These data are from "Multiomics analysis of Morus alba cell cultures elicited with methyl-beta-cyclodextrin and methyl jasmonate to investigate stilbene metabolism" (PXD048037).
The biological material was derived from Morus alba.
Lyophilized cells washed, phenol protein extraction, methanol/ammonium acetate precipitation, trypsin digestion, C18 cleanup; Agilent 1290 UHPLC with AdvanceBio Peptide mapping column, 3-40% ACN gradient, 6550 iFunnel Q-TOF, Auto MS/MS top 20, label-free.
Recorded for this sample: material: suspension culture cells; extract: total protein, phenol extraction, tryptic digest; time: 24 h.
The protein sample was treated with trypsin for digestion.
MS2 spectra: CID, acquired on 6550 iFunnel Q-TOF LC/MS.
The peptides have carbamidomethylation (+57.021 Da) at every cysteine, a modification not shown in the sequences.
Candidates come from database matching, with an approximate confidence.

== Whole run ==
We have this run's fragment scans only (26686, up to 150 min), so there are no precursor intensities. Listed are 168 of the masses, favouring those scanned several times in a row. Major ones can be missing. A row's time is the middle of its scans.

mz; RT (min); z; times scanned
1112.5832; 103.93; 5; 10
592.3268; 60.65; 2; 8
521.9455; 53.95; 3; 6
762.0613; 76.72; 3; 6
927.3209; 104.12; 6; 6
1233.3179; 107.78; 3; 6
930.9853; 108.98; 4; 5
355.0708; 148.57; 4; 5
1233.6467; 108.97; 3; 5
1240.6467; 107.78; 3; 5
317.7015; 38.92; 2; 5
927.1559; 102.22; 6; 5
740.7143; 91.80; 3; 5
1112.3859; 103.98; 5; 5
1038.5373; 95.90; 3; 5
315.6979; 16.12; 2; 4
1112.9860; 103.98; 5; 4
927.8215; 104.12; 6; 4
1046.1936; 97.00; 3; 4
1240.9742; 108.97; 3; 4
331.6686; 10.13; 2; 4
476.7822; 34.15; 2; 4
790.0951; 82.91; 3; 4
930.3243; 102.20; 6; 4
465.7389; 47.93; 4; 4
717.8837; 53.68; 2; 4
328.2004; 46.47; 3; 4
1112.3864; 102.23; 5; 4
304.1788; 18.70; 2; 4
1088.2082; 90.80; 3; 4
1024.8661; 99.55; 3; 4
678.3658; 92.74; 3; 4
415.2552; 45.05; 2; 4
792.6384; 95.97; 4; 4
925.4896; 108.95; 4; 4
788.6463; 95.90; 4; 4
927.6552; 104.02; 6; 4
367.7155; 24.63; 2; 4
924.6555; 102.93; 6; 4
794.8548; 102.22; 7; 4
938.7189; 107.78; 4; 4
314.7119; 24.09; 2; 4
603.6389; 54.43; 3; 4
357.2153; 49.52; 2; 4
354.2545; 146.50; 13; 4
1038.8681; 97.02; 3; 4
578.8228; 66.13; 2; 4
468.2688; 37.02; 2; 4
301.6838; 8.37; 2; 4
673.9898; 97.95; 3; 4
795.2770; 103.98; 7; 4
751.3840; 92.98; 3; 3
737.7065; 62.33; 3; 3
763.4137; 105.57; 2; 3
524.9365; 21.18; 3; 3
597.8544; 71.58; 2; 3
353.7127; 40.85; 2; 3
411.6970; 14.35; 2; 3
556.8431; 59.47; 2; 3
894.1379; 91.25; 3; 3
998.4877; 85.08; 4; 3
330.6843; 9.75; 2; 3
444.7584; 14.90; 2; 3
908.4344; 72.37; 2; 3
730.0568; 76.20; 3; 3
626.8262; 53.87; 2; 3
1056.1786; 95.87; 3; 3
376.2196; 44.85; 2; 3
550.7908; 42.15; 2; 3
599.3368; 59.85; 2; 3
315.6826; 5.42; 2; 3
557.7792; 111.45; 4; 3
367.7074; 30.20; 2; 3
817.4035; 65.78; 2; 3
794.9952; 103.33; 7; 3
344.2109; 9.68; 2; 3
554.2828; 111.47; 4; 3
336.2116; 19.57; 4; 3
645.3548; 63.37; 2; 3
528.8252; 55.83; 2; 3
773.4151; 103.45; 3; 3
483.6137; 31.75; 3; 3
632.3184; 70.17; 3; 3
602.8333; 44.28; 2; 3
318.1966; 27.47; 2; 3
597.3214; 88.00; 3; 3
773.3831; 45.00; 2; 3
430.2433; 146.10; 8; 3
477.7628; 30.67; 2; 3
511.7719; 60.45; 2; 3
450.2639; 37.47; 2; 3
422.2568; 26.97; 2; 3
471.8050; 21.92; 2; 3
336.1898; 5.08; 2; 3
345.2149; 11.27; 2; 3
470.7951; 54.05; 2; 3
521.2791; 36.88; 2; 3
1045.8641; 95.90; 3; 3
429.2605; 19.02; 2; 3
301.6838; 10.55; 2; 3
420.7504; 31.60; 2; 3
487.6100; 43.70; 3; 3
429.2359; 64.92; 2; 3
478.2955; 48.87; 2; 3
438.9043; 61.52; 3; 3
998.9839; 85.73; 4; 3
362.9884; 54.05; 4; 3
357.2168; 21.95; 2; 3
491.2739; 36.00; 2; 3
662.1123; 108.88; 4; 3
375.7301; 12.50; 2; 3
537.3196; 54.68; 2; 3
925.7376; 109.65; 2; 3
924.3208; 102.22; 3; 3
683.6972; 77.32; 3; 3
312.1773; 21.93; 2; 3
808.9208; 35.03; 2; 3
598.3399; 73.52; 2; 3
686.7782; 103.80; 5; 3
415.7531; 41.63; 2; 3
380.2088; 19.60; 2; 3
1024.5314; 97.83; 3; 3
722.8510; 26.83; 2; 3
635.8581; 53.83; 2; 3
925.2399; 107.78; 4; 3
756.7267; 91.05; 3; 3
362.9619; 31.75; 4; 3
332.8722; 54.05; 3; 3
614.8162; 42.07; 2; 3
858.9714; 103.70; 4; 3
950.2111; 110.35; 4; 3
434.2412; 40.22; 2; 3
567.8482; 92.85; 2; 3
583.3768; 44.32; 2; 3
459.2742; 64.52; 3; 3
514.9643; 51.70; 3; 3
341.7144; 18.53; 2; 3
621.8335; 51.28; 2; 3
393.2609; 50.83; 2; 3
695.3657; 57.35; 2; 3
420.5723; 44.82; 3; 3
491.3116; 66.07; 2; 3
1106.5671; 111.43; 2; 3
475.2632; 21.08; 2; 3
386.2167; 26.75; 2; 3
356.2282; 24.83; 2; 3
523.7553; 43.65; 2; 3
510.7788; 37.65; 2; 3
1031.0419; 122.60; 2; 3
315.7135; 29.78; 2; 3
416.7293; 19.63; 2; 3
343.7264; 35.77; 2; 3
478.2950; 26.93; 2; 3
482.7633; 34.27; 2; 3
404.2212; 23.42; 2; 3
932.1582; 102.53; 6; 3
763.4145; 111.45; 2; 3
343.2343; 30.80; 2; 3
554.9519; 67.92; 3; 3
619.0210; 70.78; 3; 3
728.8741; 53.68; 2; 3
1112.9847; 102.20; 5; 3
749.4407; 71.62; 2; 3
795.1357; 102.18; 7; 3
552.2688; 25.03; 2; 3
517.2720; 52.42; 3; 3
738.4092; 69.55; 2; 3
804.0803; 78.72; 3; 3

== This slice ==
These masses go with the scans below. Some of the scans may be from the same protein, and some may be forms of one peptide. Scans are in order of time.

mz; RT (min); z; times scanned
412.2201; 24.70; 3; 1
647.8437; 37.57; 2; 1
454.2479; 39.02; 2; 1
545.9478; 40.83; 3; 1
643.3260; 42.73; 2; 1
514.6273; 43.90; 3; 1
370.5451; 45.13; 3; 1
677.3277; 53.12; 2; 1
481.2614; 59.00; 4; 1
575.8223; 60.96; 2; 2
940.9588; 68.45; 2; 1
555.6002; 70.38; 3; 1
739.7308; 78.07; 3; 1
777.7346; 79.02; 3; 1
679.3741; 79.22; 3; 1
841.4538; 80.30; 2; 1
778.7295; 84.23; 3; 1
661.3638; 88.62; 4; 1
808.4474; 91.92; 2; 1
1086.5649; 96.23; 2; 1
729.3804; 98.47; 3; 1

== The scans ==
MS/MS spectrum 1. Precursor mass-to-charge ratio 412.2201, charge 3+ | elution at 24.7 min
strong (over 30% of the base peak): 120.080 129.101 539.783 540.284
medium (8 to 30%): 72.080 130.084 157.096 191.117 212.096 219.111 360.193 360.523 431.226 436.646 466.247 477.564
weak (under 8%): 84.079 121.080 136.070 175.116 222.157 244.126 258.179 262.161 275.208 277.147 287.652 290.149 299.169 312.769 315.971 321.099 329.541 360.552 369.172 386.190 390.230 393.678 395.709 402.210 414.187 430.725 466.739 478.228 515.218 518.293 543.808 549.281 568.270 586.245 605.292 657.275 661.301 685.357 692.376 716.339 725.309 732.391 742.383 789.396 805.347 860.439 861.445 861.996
Peak assignments:
- y2, 275.208
- y3, 390.230
- y4, 518.293
- y6, 732.391
- y7, 789.396
- y8, 860.439
- y8(2+), 430.725
- y9(2+), 466.247
- y10(2+), 539.783
- b2, 157.096
- y1-NH3, 130.084
- y2-NH3, 258.179
- a2, 129.101
- internal FA-CO, 191.117
- internal FA, 219.111
- internal DK, 244.126
- internal FAA, 290.149
- imm. V, 72.080
- imm. K-NH3, 84.079
- imm. F, 120.080
- y10(2+) isotope, 540.284
- y8 isotope, 861.445
Proposed peptide: GVFAAGDVQDKK
Estimated confidence: near certain, 99%

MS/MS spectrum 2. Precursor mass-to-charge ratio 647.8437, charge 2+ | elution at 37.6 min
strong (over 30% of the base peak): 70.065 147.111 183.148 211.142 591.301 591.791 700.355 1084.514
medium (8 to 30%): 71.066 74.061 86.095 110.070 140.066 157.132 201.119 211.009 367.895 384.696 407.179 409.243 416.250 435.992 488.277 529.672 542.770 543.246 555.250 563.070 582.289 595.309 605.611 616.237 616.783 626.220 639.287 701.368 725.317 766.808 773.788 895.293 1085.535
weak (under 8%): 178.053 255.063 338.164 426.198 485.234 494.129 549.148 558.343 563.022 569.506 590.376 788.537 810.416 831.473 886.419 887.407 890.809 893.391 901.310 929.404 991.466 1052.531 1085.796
Peak assignments:
- y4, 488.277
- y6, 700.355
- y8, 886.419
- y10, 1084.514
- y10(2+), 542.770
- y11(2+), 591.301
- b2, 211.142
- b4, 409.243
- b6, 595.309
- y9-H2O(2+), 485.234
- y11-H2O(2+), 582.289
- a2, 183.148
- imm. P, 70.065
- imm. T, 74.061
- imm. L/I, 86.095
Proposed peptide: IPPTADPDALER
Estimated confidence: very likely, 90%

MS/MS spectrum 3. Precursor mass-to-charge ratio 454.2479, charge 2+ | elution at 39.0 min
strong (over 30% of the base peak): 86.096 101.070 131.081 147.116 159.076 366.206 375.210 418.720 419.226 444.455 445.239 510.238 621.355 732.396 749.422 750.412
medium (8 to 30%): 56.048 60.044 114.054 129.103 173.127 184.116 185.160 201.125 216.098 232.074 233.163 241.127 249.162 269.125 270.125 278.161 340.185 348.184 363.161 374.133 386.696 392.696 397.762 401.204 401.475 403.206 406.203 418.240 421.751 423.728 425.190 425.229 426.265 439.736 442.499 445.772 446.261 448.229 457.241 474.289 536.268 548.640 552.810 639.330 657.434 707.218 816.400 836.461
Peak assignments:
- y1, 147.116
- y4, 474.289
- y5, 621.355
- y6, 749.422
- y6(2+), 375.210
- y7, 836.461
- b2, 159.076
- y1-H2O, 129.103
- y6-NH3, 732.396
- y6-H2O(2+), 366.206
- b3-H2O, 269.125
- a2, 131.081
- precursor-H2O(2+), 445.239
- imm. S, 60.044
- imm. L/I, 86.096
- imm. Q, 101.070
Proposed peptide: ASQFDLVK
Estimated confidence: near certain, 98%

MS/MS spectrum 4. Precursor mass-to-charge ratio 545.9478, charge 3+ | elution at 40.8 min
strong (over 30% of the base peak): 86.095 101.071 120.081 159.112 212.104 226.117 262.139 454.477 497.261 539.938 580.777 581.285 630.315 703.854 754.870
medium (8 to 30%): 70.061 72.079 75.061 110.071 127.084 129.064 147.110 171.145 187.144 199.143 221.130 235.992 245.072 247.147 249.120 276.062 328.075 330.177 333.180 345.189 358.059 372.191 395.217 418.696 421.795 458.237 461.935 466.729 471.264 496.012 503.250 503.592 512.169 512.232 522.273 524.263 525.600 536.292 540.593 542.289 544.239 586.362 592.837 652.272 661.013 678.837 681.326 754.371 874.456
Peak assignments:
- y1, 147.110
- y2, 262.139
- y8(2+), 466.729
- y10(2+), 580.777
- y11(2+), 630.315
- y12(2+), 703.854
- y13(2+), 754.371
- y13(3+), 503.250
- b2, 129.064
- b3-H2O, 212.104
- b5-H2O, 458.237
- b13-H2O(2+), 678.837
- a2, 101.071
- precursor-H2O(3+), 539.938
- imm. V, 72.079
- imm. L/I, 86.095
- imm. F, 120.081
Proposed peptide: GATFVIDCGKPVEDK
Estimated confidence: very likely, 90%

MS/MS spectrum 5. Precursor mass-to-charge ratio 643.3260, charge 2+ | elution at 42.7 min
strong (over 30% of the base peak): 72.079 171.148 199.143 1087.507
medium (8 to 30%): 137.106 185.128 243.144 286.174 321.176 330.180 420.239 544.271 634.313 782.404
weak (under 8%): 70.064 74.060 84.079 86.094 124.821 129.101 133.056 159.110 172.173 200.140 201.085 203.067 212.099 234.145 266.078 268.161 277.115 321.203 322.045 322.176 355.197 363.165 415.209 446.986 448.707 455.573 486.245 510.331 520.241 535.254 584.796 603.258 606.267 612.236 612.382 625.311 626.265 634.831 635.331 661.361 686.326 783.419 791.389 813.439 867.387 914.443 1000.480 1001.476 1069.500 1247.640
Peak assignments:
- y9, 1000.480
- y10, 1087.507
- b2, 199.143
- b3, 286.174
- b5, 520.241
- y1-H2O, 129.101
- y8-NH3(2+), 448.707
- y10-H2O, 1069.500
- y10-H2O(2+), 535.254
- b3-H2O, 268.161
- b4-H2O, 355.197
- a2, 171.148
- precursor-H2O(2+), 634.313
- internal FNT, 363.165
- imm. V, 72.079
- imm. T, 74.060
- imm. L/I, 86.094
- y9 isotope, 1001.476
Proposed peptide: VVSSM(ox)FNTISGK
Estimated confidence: very likely, 90%

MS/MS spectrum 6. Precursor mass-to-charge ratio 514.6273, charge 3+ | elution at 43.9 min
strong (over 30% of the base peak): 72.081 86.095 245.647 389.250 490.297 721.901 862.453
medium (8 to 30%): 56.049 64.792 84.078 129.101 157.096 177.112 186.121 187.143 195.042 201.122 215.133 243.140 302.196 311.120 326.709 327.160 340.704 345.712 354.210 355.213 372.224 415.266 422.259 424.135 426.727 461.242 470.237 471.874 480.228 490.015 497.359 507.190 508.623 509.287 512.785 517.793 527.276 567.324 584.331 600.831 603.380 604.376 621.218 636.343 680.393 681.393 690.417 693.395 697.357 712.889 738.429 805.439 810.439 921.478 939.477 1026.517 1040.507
Peak assignments:
- y3, 389.250
- y4, 490.297
- y5, 603.380
- y5(2+), 302.196
- y6, 690.417
- y6(2+), 345.712
- y7, 805.439
- y8, 862.453
- y12(2+), 600.831
- y14(2+), 693.395
- y15(2+), 721.901
- b2, 157.096
- b7, 567.324
- b8(2+), 340.704
- b10(2+), 426.727
- b11, 939.477
- y3-NH3, 372.224
- y15-H2O(2+), 712.889
- b11-H2O, 921.478
- b11-H2O(2+), 461.242
- b12-H2O(2+), 517.793
- a2, 129.101
- a3, 186.121
- precursor-H2O(3+), 508.623
- internal SI, 201.122
- imm. V, 72.081
- imm. L/I, 86.095
Proposed peptide: VGGKPGALGDSITLTR
Estimated confidence: near certain, 99%

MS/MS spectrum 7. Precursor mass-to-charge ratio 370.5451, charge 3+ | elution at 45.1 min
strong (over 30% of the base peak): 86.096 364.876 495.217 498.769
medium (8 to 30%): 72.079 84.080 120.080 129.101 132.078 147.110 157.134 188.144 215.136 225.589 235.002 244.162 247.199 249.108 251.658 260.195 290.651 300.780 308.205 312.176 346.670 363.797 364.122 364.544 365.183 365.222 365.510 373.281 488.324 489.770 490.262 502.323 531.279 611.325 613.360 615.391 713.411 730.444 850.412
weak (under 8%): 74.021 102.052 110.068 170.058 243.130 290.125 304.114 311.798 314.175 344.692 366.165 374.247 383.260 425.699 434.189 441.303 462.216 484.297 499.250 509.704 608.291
Peak assignments:
- y1, 147.110
- y2, 260.195
- y3, 373.281
- y4, 502.323
- y5(2+), 308.205
- y6, 730.444
- y8(2+), 498.769
- b2, 243.130
- b4, 495.217
- b5, 608.291
- b7, 850.412
- y1-H2O, 129.101
- y6-NH3, 713.411
- y8-H2O(2+), 489.770
- y8-NH3(2+), 490.262
- a2, 215.136
- precursor-H2O(3+), 364.544
- precursor-NH3(3+), 364.876
- imm. K-NH3, 84.080
- imm. L/I, 86.096
- imm. H, 110.068
Proposed peptide: LEHDLELLK
Estimated confidence: near certain, 99%

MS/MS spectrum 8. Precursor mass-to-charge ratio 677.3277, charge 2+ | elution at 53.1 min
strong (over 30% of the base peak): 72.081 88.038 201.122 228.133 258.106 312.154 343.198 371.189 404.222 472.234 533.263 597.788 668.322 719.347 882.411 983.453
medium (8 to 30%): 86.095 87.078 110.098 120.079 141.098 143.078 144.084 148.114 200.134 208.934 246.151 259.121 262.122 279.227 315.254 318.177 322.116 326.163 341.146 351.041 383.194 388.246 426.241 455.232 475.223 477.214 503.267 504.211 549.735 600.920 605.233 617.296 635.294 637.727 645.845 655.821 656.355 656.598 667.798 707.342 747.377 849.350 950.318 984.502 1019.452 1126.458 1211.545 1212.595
Peak assignments:
- y2, 246.151
- y4, 404.222
- y5, 533.263
- y6, 719.347
- y7, 882.411
- y8, 983.453
- y10, 1211.545
- b2, 143.078
- b3, 258.106
- b4, 371.189
- b5, 472.234
- b6, 635.294
- b6-H2O, 617.296
- b9-H2O, 1019.452
- precursor-H2O(2+), 668.322
- imm. L/I, 86.095
- imm. D, 88.038
Proposed peptide: AADLTYWESAAR
Estimated confidence: near certain, 99%

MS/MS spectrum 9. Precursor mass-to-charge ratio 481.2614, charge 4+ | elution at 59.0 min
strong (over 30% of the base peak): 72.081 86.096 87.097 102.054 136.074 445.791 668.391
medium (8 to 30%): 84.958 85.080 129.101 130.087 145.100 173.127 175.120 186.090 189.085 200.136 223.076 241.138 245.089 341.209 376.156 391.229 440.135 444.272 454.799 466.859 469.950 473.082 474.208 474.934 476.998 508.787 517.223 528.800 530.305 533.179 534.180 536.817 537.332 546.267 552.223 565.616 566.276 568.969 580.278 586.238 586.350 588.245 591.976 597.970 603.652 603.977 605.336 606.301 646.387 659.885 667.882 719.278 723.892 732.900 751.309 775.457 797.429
Peak assignments:
- y9(2+), 536.817
- y10(2+), 586.350
- y11(2+), 667.882
- b5, 588.245
- b6, 751.309
- y1-H2O, 129.101
- y1-NH3, 130.087
- y12-NH3(2+), 723.892
- a2, 173.127
- precursor-NH3(4+), 476.998
- imm. V, 72.081
- imm. L/I, 86.096
- imm. E, 102.054
- imm. Y, 136.074
Proposed peptide: ISEEEYVNAIKEEIKK
Estimated confidence: very likely, 90%

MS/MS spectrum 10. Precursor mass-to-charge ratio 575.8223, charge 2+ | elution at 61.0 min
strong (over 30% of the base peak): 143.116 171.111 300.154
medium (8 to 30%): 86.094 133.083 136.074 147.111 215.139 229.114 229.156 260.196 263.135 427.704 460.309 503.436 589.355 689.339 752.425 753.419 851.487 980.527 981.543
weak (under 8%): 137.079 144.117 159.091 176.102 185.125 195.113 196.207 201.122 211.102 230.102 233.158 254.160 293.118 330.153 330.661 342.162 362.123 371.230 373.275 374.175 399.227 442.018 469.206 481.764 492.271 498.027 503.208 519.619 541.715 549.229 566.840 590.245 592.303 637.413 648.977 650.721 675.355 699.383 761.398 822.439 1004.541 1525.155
Peak assignments:
- y1, 147.111
- y2, 260.196
- y3, 373.275
- y4, 460.309
- y5, 589.355
- y6, 752.425
- y7, 851.487
- y8, 980.527
- b2, 171.111
- b3, 300.154
- b4, 399.227
- b9, 1004.541
- y8-H2O(2+), 481.764
- a2, 143.116
- a4, 371.230
- internal SI, 201.122
- imm. L/I, 86.094
- imm. Y, 136.074
- imm. Y isotope, 137.079
Proposed peptide: GIEVYESIIK
Estimated confidence: near certain, 99%

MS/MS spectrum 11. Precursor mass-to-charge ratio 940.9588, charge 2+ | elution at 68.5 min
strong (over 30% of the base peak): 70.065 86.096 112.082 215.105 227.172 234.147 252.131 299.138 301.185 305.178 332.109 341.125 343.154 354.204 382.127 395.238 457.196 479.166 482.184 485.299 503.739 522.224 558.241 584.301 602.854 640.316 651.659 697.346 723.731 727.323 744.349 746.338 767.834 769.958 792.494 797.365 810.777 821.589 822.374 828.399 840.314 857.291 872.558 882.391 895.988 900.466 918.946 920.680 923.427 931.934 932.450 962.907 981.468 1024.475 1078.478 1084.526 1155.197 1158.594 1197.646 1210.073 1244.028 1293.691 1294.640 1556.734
Peak assignments:
- y9, 1024.475
- b4, 343.154
- b5, 457.196
- b6, 558.241
- y9-H2O(2+), 503.739
- precursor-H2O(2+), 931.934
- imm. L/I, 86.096
Proposed peptide: AGVDNTSVLQATDDFISK
Estimated confidence: very likely, 90%

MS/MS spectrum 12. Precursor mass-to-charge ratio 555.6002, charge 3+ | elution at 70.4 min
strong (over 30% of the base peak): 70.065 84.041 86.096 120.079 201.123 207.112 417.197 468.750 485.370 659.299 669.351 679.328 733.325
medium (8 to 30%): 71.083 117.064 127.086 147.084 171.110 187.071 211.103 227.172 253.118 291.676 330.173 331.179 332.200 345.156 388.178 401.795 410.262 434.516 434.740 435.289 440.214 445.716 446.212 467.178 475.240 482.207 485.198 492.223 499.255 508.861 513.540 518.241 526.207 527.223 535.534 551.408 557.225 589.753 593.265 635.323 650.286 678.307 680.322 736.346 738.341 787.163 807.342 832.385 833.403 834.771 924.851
Peak assignments:
- y3, 475.240
- y5, 679.328
- y6, 736.346
- y7, 833.403
- y8(2+), 445.716
- y13(2+), 659.299
- b2, 201.123
- b9, 832.385
- internal PGSGEG, 485.198
- imm. P, 70.065
- imm. L/I, 86.096
- imm. F, 120.079
Proposed peptide: LSFPGSGEGPGGFWNR
Estimated confidence: very likely, 90%

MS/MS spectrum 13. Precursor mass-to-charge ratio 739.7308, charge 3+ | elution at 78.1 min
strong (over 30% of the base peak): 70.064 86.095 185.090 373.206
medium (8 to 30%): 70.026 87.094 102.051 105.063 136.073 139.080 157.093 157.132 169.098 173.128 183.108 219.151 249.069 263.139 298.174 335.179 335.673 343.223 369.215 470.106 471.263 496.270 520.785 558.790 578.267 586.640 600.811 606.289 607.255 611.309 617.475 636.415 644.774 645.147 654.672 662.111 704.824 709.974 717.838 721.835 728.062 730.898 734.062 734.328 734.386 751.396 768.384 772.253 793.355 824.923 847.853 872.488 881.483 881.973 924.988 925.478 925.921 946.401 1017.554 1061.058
Peak assignments:
- y3, 373.206
- y6(2+), 335.673
- y11(2+), 611.309
- y14(2+), 768.384
- y15(2+), 824.923
- y16(2+), 881.483
- y17(2+), 924.988
- b2, 185.090
- b3, 298.174
- b4, 369.215
- y7-H2O, 751.396
- precursor-NH3(3+), 734.062
- imm. P, 70.064
- imm. L/I, 86.095
Proposed peptide: PSLASILLNSHTDVVPAEPEK
Estimated confidence: likely, 75%
Runners-up: another sequence or form [long shot, 25%]

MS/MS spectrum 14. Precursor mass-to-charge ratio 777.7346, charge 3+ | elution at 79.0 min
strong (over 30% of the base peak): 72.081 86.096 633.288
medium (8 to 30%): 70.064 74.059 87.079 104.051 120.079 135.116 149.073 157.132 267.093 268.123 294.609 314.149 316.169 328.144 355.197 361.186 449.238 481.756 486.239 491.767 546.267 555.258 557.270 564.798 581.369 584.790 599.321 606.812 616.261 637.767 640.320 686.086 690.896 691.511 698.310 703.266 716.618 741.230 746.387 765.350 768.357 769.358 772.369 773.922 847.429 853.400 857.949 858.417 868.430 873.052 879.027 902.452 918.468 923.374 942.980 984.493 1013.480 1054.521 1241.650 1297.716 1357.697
Peak assignments:
- y3, 361.186
- y5, 546.267
- y6, 633.288
- y7, 746.387
- y8, 847.429
- y9, 918.468
- y16(2+), 857.949
- b3, 316.169
- y6-NH3, 616.261
- y11-NH3(2+), 564.798
- y18-H2O(2+), 942.980
- b6-H2O, 599.321
- a2, 157.132
- imm. P, 70.064
- imm. V, 72.081
- imm. L/I, 86.096
- imm. M, 104.051
Proposed peptide: ALMISTPEEITQVATISANGER
Estimated confidence: very likely, 90%

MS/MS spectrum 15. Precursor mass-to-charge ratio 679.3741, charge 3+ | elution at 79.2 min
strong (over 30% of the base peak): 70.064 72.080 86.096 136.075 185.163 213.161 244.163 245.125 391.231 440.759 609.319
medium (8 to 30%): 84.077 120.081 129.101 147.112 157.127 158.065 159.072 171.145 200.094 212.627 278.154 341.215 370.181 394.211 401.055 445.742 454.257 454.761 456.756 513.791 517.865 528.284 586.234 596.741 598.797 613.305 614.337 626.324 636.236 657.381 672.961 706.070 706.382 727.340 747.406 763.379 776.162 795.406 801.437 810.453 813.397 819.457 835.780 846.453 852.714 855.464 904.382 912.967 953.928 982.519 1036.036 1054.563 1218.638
Peak assignments:
- y1, 147.112
- y2, 244.163
- y3, 341.215
- y6, 706.382
- y7, 819.457
- y8, 982.519
- b2, 213.161
- b7, 810.453
- b8(2+), 454.257
- b9, 1054.563
- b10(2+), 609.319
- b12(2+), 747.406
- y1-H2O, 129.101
- y7-H2O, 801.437
- b8-NH3(2+), 445.742
- a2, 185.163
- imm. P, 70.064
- imm. V, 72.080
- imm. L/I, 86.096
- imm. F, 120.081
- imm. Y, 136.075
- b8(2+) isotope, 454.761
Proposed peptide: VIAKPDWPFYLYTTPPK
Estimated confidence: near certain, 99%

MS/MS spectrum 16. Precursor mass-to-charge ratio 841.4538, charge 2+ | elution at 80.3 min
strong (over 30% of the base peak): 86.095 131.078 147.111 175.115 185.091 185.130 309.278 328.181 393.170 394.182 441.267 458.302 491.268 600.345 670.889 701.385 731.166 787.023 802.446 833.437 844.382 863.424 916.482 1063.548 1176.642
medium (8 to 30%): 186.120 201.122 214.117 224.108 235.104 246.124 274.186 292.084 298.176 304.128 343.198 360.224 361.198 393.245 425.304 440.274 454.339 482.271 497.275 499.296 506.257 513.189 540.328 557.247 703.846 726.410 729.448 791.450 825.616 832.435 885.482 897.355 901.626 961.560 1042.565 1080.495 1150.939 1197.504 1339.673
Peak assignments:
- y2, 274.186
- y4, 458.302
- y6, 701.385
- y7, 802.446
- y8, 916.482
- y9, 1063.548
- y10, 1176.642
- b2, 185.130
- b4, 343.198
- b5, 506.257
- b8-NH3, 863.424
- precursor-H2O(2+), 832.435
- imm. L/I, 86.095
Proposed peptide: ALASYLFNTENALVR
Estimated confidence: near certain, 99%

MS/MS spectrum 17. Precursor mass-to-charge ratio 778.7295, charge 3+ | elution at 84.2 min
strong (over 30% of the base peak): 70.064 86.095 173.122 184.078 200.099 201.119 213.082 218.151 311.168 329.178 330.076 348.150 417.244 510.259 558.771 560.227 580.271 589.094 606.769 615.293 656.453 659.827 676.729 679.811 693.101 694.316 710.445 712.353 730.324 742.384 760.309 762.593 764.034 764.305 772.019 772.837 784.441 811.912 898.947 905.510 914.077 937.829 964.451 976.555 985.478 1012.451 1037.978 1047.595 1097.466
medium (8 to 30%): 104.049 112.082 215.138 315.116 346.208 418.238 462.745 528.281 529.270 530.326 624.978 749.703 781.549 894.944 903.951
Peak assignments:
- y2, 218.151
- y3, 346.208
- y4, 417.244
- y5, 530.326
- y8, 905.510
- y9, 976.555
- y10, 1047.595
- y15(2+), 811.912
- y17(2+), 903.951
- b3, 329.178
- b5, 528.281
- b7, 712.353
- y17-H2O(2+), 894.944
- b3-H2O, 311.168
- b5-H2O, 510.259
- imm. P, 70.064
- imm. L/I, 86.095
Proposed peptide: INTAQPSPDYAEAADFILAQAK
Estimated confidence: very likely, 90%

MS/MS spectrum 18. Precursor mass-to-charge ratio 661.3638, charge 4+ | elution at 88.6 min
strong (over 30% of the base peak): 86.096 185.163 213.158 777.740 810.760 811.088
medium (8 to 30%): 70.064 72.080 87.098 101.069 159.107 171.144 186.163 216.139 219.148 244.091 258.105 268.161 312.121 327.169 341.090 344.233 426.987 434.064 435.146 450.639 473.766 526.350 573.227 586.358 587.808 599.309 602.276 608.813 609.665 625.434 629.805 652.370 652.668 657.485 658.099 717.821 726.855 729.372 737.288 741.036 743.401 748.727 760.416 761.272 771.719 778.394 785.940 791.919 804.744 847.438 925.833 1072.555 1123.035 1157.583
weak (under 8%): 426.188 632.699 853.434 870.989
Peak assignments:
- y7, 847.438
- y8(2+), 473.766
- y10(2+), 587.808
- y14(2+), 791.919
- y17(3+), 632.699
- y20(3+), 748.727
- y21(3+), 777.740
- y22(3+), 810.760
- b2, 213.158
- b11(2+), 599.309
- y5-H2O, 586.358
- y10-NH3, 1157.583
- b7-H2O, 729.372
- a2, 185.163
- internal NE, 244.091
- imm. V, 72.080
- imm. L/I, 86.096
- y22(3+) isotope, 811.088
Proposed peptide: LVVSTSCSLLHTAVDLVNETKLDK
Estimated confidence: very likely, 90%

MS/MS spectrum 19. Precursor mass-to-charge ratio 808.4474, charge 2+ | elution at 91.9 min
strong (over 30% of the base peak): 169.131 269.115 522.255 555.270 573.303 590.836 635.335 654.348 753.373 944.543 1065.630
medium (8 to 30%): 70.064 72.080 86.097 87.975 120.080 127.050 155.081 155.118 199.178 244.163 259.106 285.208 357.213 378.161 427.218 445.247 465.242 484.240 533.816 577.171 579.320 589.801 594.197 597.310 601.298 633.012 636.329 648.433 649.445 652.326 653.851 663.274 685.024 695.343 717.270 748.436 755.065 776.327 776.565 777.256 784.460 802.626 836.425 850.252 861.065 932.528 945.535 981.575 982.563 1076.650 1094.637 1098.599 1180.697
Peak assignments:
- y2, 269.115
- y4, 465.242
- y5, 522.255
- y6, 635.335
- y7, 748.436
- y9, 944.543
- b4, 357.213
- b10, 981.575
- b11, 1094.637
- b6-H2O, 555.270
- b7-H2O, 654.348
- b11-H2O, 1076.650
- imm. P, 70.064
- imm. V, 72.080
- imm. L/I, 86.097
Proposed peptide: SIGVDTVPVLIGPVSY
Estimated confidence: very likely, 90%

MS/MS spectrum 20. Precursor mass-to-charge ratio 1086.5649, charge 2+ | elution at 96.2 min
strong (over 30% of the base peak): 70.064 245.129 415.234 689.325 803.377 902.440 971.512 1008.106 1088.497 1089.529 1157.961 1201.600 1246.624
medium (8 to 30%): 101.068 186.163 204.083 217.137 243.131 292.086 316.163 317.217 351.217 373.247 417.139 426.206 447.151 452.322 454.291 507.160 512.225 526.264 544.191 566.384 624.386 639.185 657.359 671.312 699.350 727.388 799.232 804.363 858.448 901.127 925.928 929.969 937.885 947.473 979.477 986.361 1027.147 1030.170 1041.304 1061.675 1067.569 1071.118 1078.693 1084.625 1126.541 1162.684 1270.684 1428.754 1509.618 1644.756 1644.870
Peak assignments:
- y3, 317.217
- y6, 689.325
- y7, 803.377
- y8, 902.440
- y10, 1201.600
- y12, 1428.754
- b2, 245.129
- b4, 415.234
- b6, 657.359
- b8, 858.448
- b9, 971.512
- b10, 1084.625
- b11, 1270.684
- y6-H2O, 671.312
- b10-NH3, 1067.569
- a2, 217.137
- imm. P, 70.064
Proposed peptide: MLAVLESNILWVNPDCGLK
Estimated confidence: near certain, 99%

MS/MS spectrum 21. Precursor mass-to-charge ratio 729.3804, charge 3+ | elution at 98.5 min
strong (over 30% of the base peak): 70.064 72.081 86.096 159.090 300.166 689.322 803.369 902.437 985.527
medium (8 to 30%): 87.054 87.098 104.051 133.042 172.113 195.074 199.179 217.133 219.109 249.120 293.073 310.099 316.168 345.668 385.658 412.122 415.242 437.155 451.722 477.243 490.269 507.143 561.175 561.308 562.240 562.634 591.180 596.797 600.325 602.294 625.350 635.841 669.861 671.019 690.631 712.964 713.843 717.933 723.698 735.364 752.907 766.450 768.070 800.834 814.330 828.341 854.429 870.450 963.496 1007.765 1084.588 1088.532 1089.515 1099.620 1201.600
Peak assignments:
- y4, 477.243
- y6, 689.322
- y7, 803.369
- y8, 902.437
- y8(2+), 451.722
- y9, 1088.532
- y10, 1201.600
- b3, 316.168
- b4, 415.242
- b9, 985.527
- b8-H2O, 854.429
- a2, 217.133
- precursor-NH3(3+), 723.698
- imm. P, 70.064
- imm. V, 72.081
- imm. L/I, 86.096
- imm. N, 87.054
- imm. M, 104.051
- imm. C(cam), 133.042
- imm. W, 159.090
- imm. L/I isotope, 87.098
Proposed peptide: MLAVLETNILWVNPN(deam)CGLK
Estimated confidence: likely, 80%
Runners-up: another sequence or form [long shot, 20%]

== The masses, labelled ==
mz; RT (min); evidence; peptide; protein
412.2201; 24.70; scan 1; GVFAAGDVQDKK; Thioredoxin reductase 2 (W9RKP0)
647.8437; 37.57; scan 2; IPPTADPDALER; Peptidase M20 dimerisation domain-containing protein (W9R3V0)
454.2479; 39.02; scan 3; ASQFDLVK; Peptidase M20 dimerisation domain-containing protein (W9R3V0)
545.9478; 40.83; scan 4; GATFVIDCGKPVEDK; Large ribosomal subunit protein eL22 (W9S4M4)
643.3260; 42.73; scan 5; VVSSM(ox)FNTISGK; a variant or close relative of UDP-glucose 6-dehydrogenase (W9R4P1)
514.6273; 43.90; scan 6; VGGKPGALGDSITLTR; Large ribosomal subunit protein eL22 (W9S4M4)
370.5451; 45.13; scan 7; LEHDLELLK; Chaperone protein (W9QX74)
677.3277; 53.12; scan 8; AADLTYWESAAR; UDP-glucose 6-dehydrogenase (W9R4P1)
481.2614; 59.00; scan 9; ISEEEYVNAIKEEIKK; 5-methyltetrahydropteroyltriglutamate--homocysteine S-methyltransferase (W9R640)
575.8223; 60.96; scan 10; GIEVYESIIK; Peptidase M20 dimerisation domain-containing protein (W9R3V0)
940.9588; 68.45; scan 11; AGVDNTSVLQATDDFISK; Chaperone protein (W9QX74)
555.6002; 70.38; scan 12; LSFPGSGEGPGGFWNR; Thioredoxin reductase 2 (W9RKP0)
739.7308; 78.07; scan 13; PSLASILLNSHTDVVPAEPEK (uncertain); Peptidase M20 dimerisation domain-containing protein (W9R3V0), if the peptide is right
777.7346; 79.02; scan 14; ALMISTPEEITQVATISANGER; Chaperonin CPN60-like 2 (W9SI39)
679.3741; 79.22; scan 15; VIAKPDWPFYLYTTPPK; Tether containing UBX domain for GLUT4 (W9S8K7)
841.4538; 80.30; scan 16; ALASYLFNTENALVR; Chaperone protein (W9QX74)
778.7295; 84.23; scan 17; INTAQPSPDYAEAADFILAQAK; Peptidase M20 dimerisation domain-containing protein (W9R3V0)
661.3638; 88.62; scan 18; LVVSTSCSLLHTAVDLVNETKLDK; 5-methyltetrahydropteroyltriglutamate--homocysteine S-methyltransferase (W9R640)
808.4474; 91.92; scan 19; SIGVDTVPVLIGPVSY; a variant or close relative of 5-methyltetrahydropteroyltriglutamate--homocysteine S-methyltransferase (W9R640)
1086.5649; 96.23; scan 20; MLAVLESNILWVNPDCGLK; 5-methyltetrahydropteroyltriglutamate--homocysteine S-methyltransferase (W9R640)
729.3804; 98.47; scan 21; MLAVLETNILWVNPN(deam)CGLK (uncertain); a variant or close relative of 5-methyltetrahydropteroyltriglutamate--homocysteine S-methyltransferase (W9R640), if the peptide is right

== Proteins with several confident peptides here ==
- Scans 1 and 12: 2 peptides of Thioredoxin reductase 2 (L484_007054, W9RKP0, Morus notabilis). These scans cover residues 176-191 and 328-339 of its 372 residues.
- Scans 2, 3, 10 and 17: 4 peptides of Peptidase M20 dimerisation domain-containing protein (L484_002939, W9R3V0, Morus notabilis). These scans cover residues 46-67, 274-281, 325-336 and 442-451 of its 469 residues. Scan 13 may belong here too.
- Scans 4 and 6: 2 peptides of Large ribosomal subunit protein eL22 (L484_006198, W9S4M4, Morus notabilis). These scans cover residues 15-29 and 46-61 of its 124 residues.
- Scans 5 and 8: 2 peptides of UDP-glucose 6-dehydrogenase (L484_021004, W9R4P1, Morus notabilis) or of its close relatives.
- Scans 7, 11 and 16: 3 peptides of Chaperone protein (L484_013650, W9QX74, Morus notabilis). These scans cover residues 149-166, 540-548 and 717-731 of its 985 residues.
- Scans 9, 18, 19 and 20: 4 peptides of 5-methyltetrahydropteroyltriglutamate--homocysteine S-methyltransferase (L484_009365, W9R640, Morus notabilis) or of its close relatives. Scan 21 may belong here too.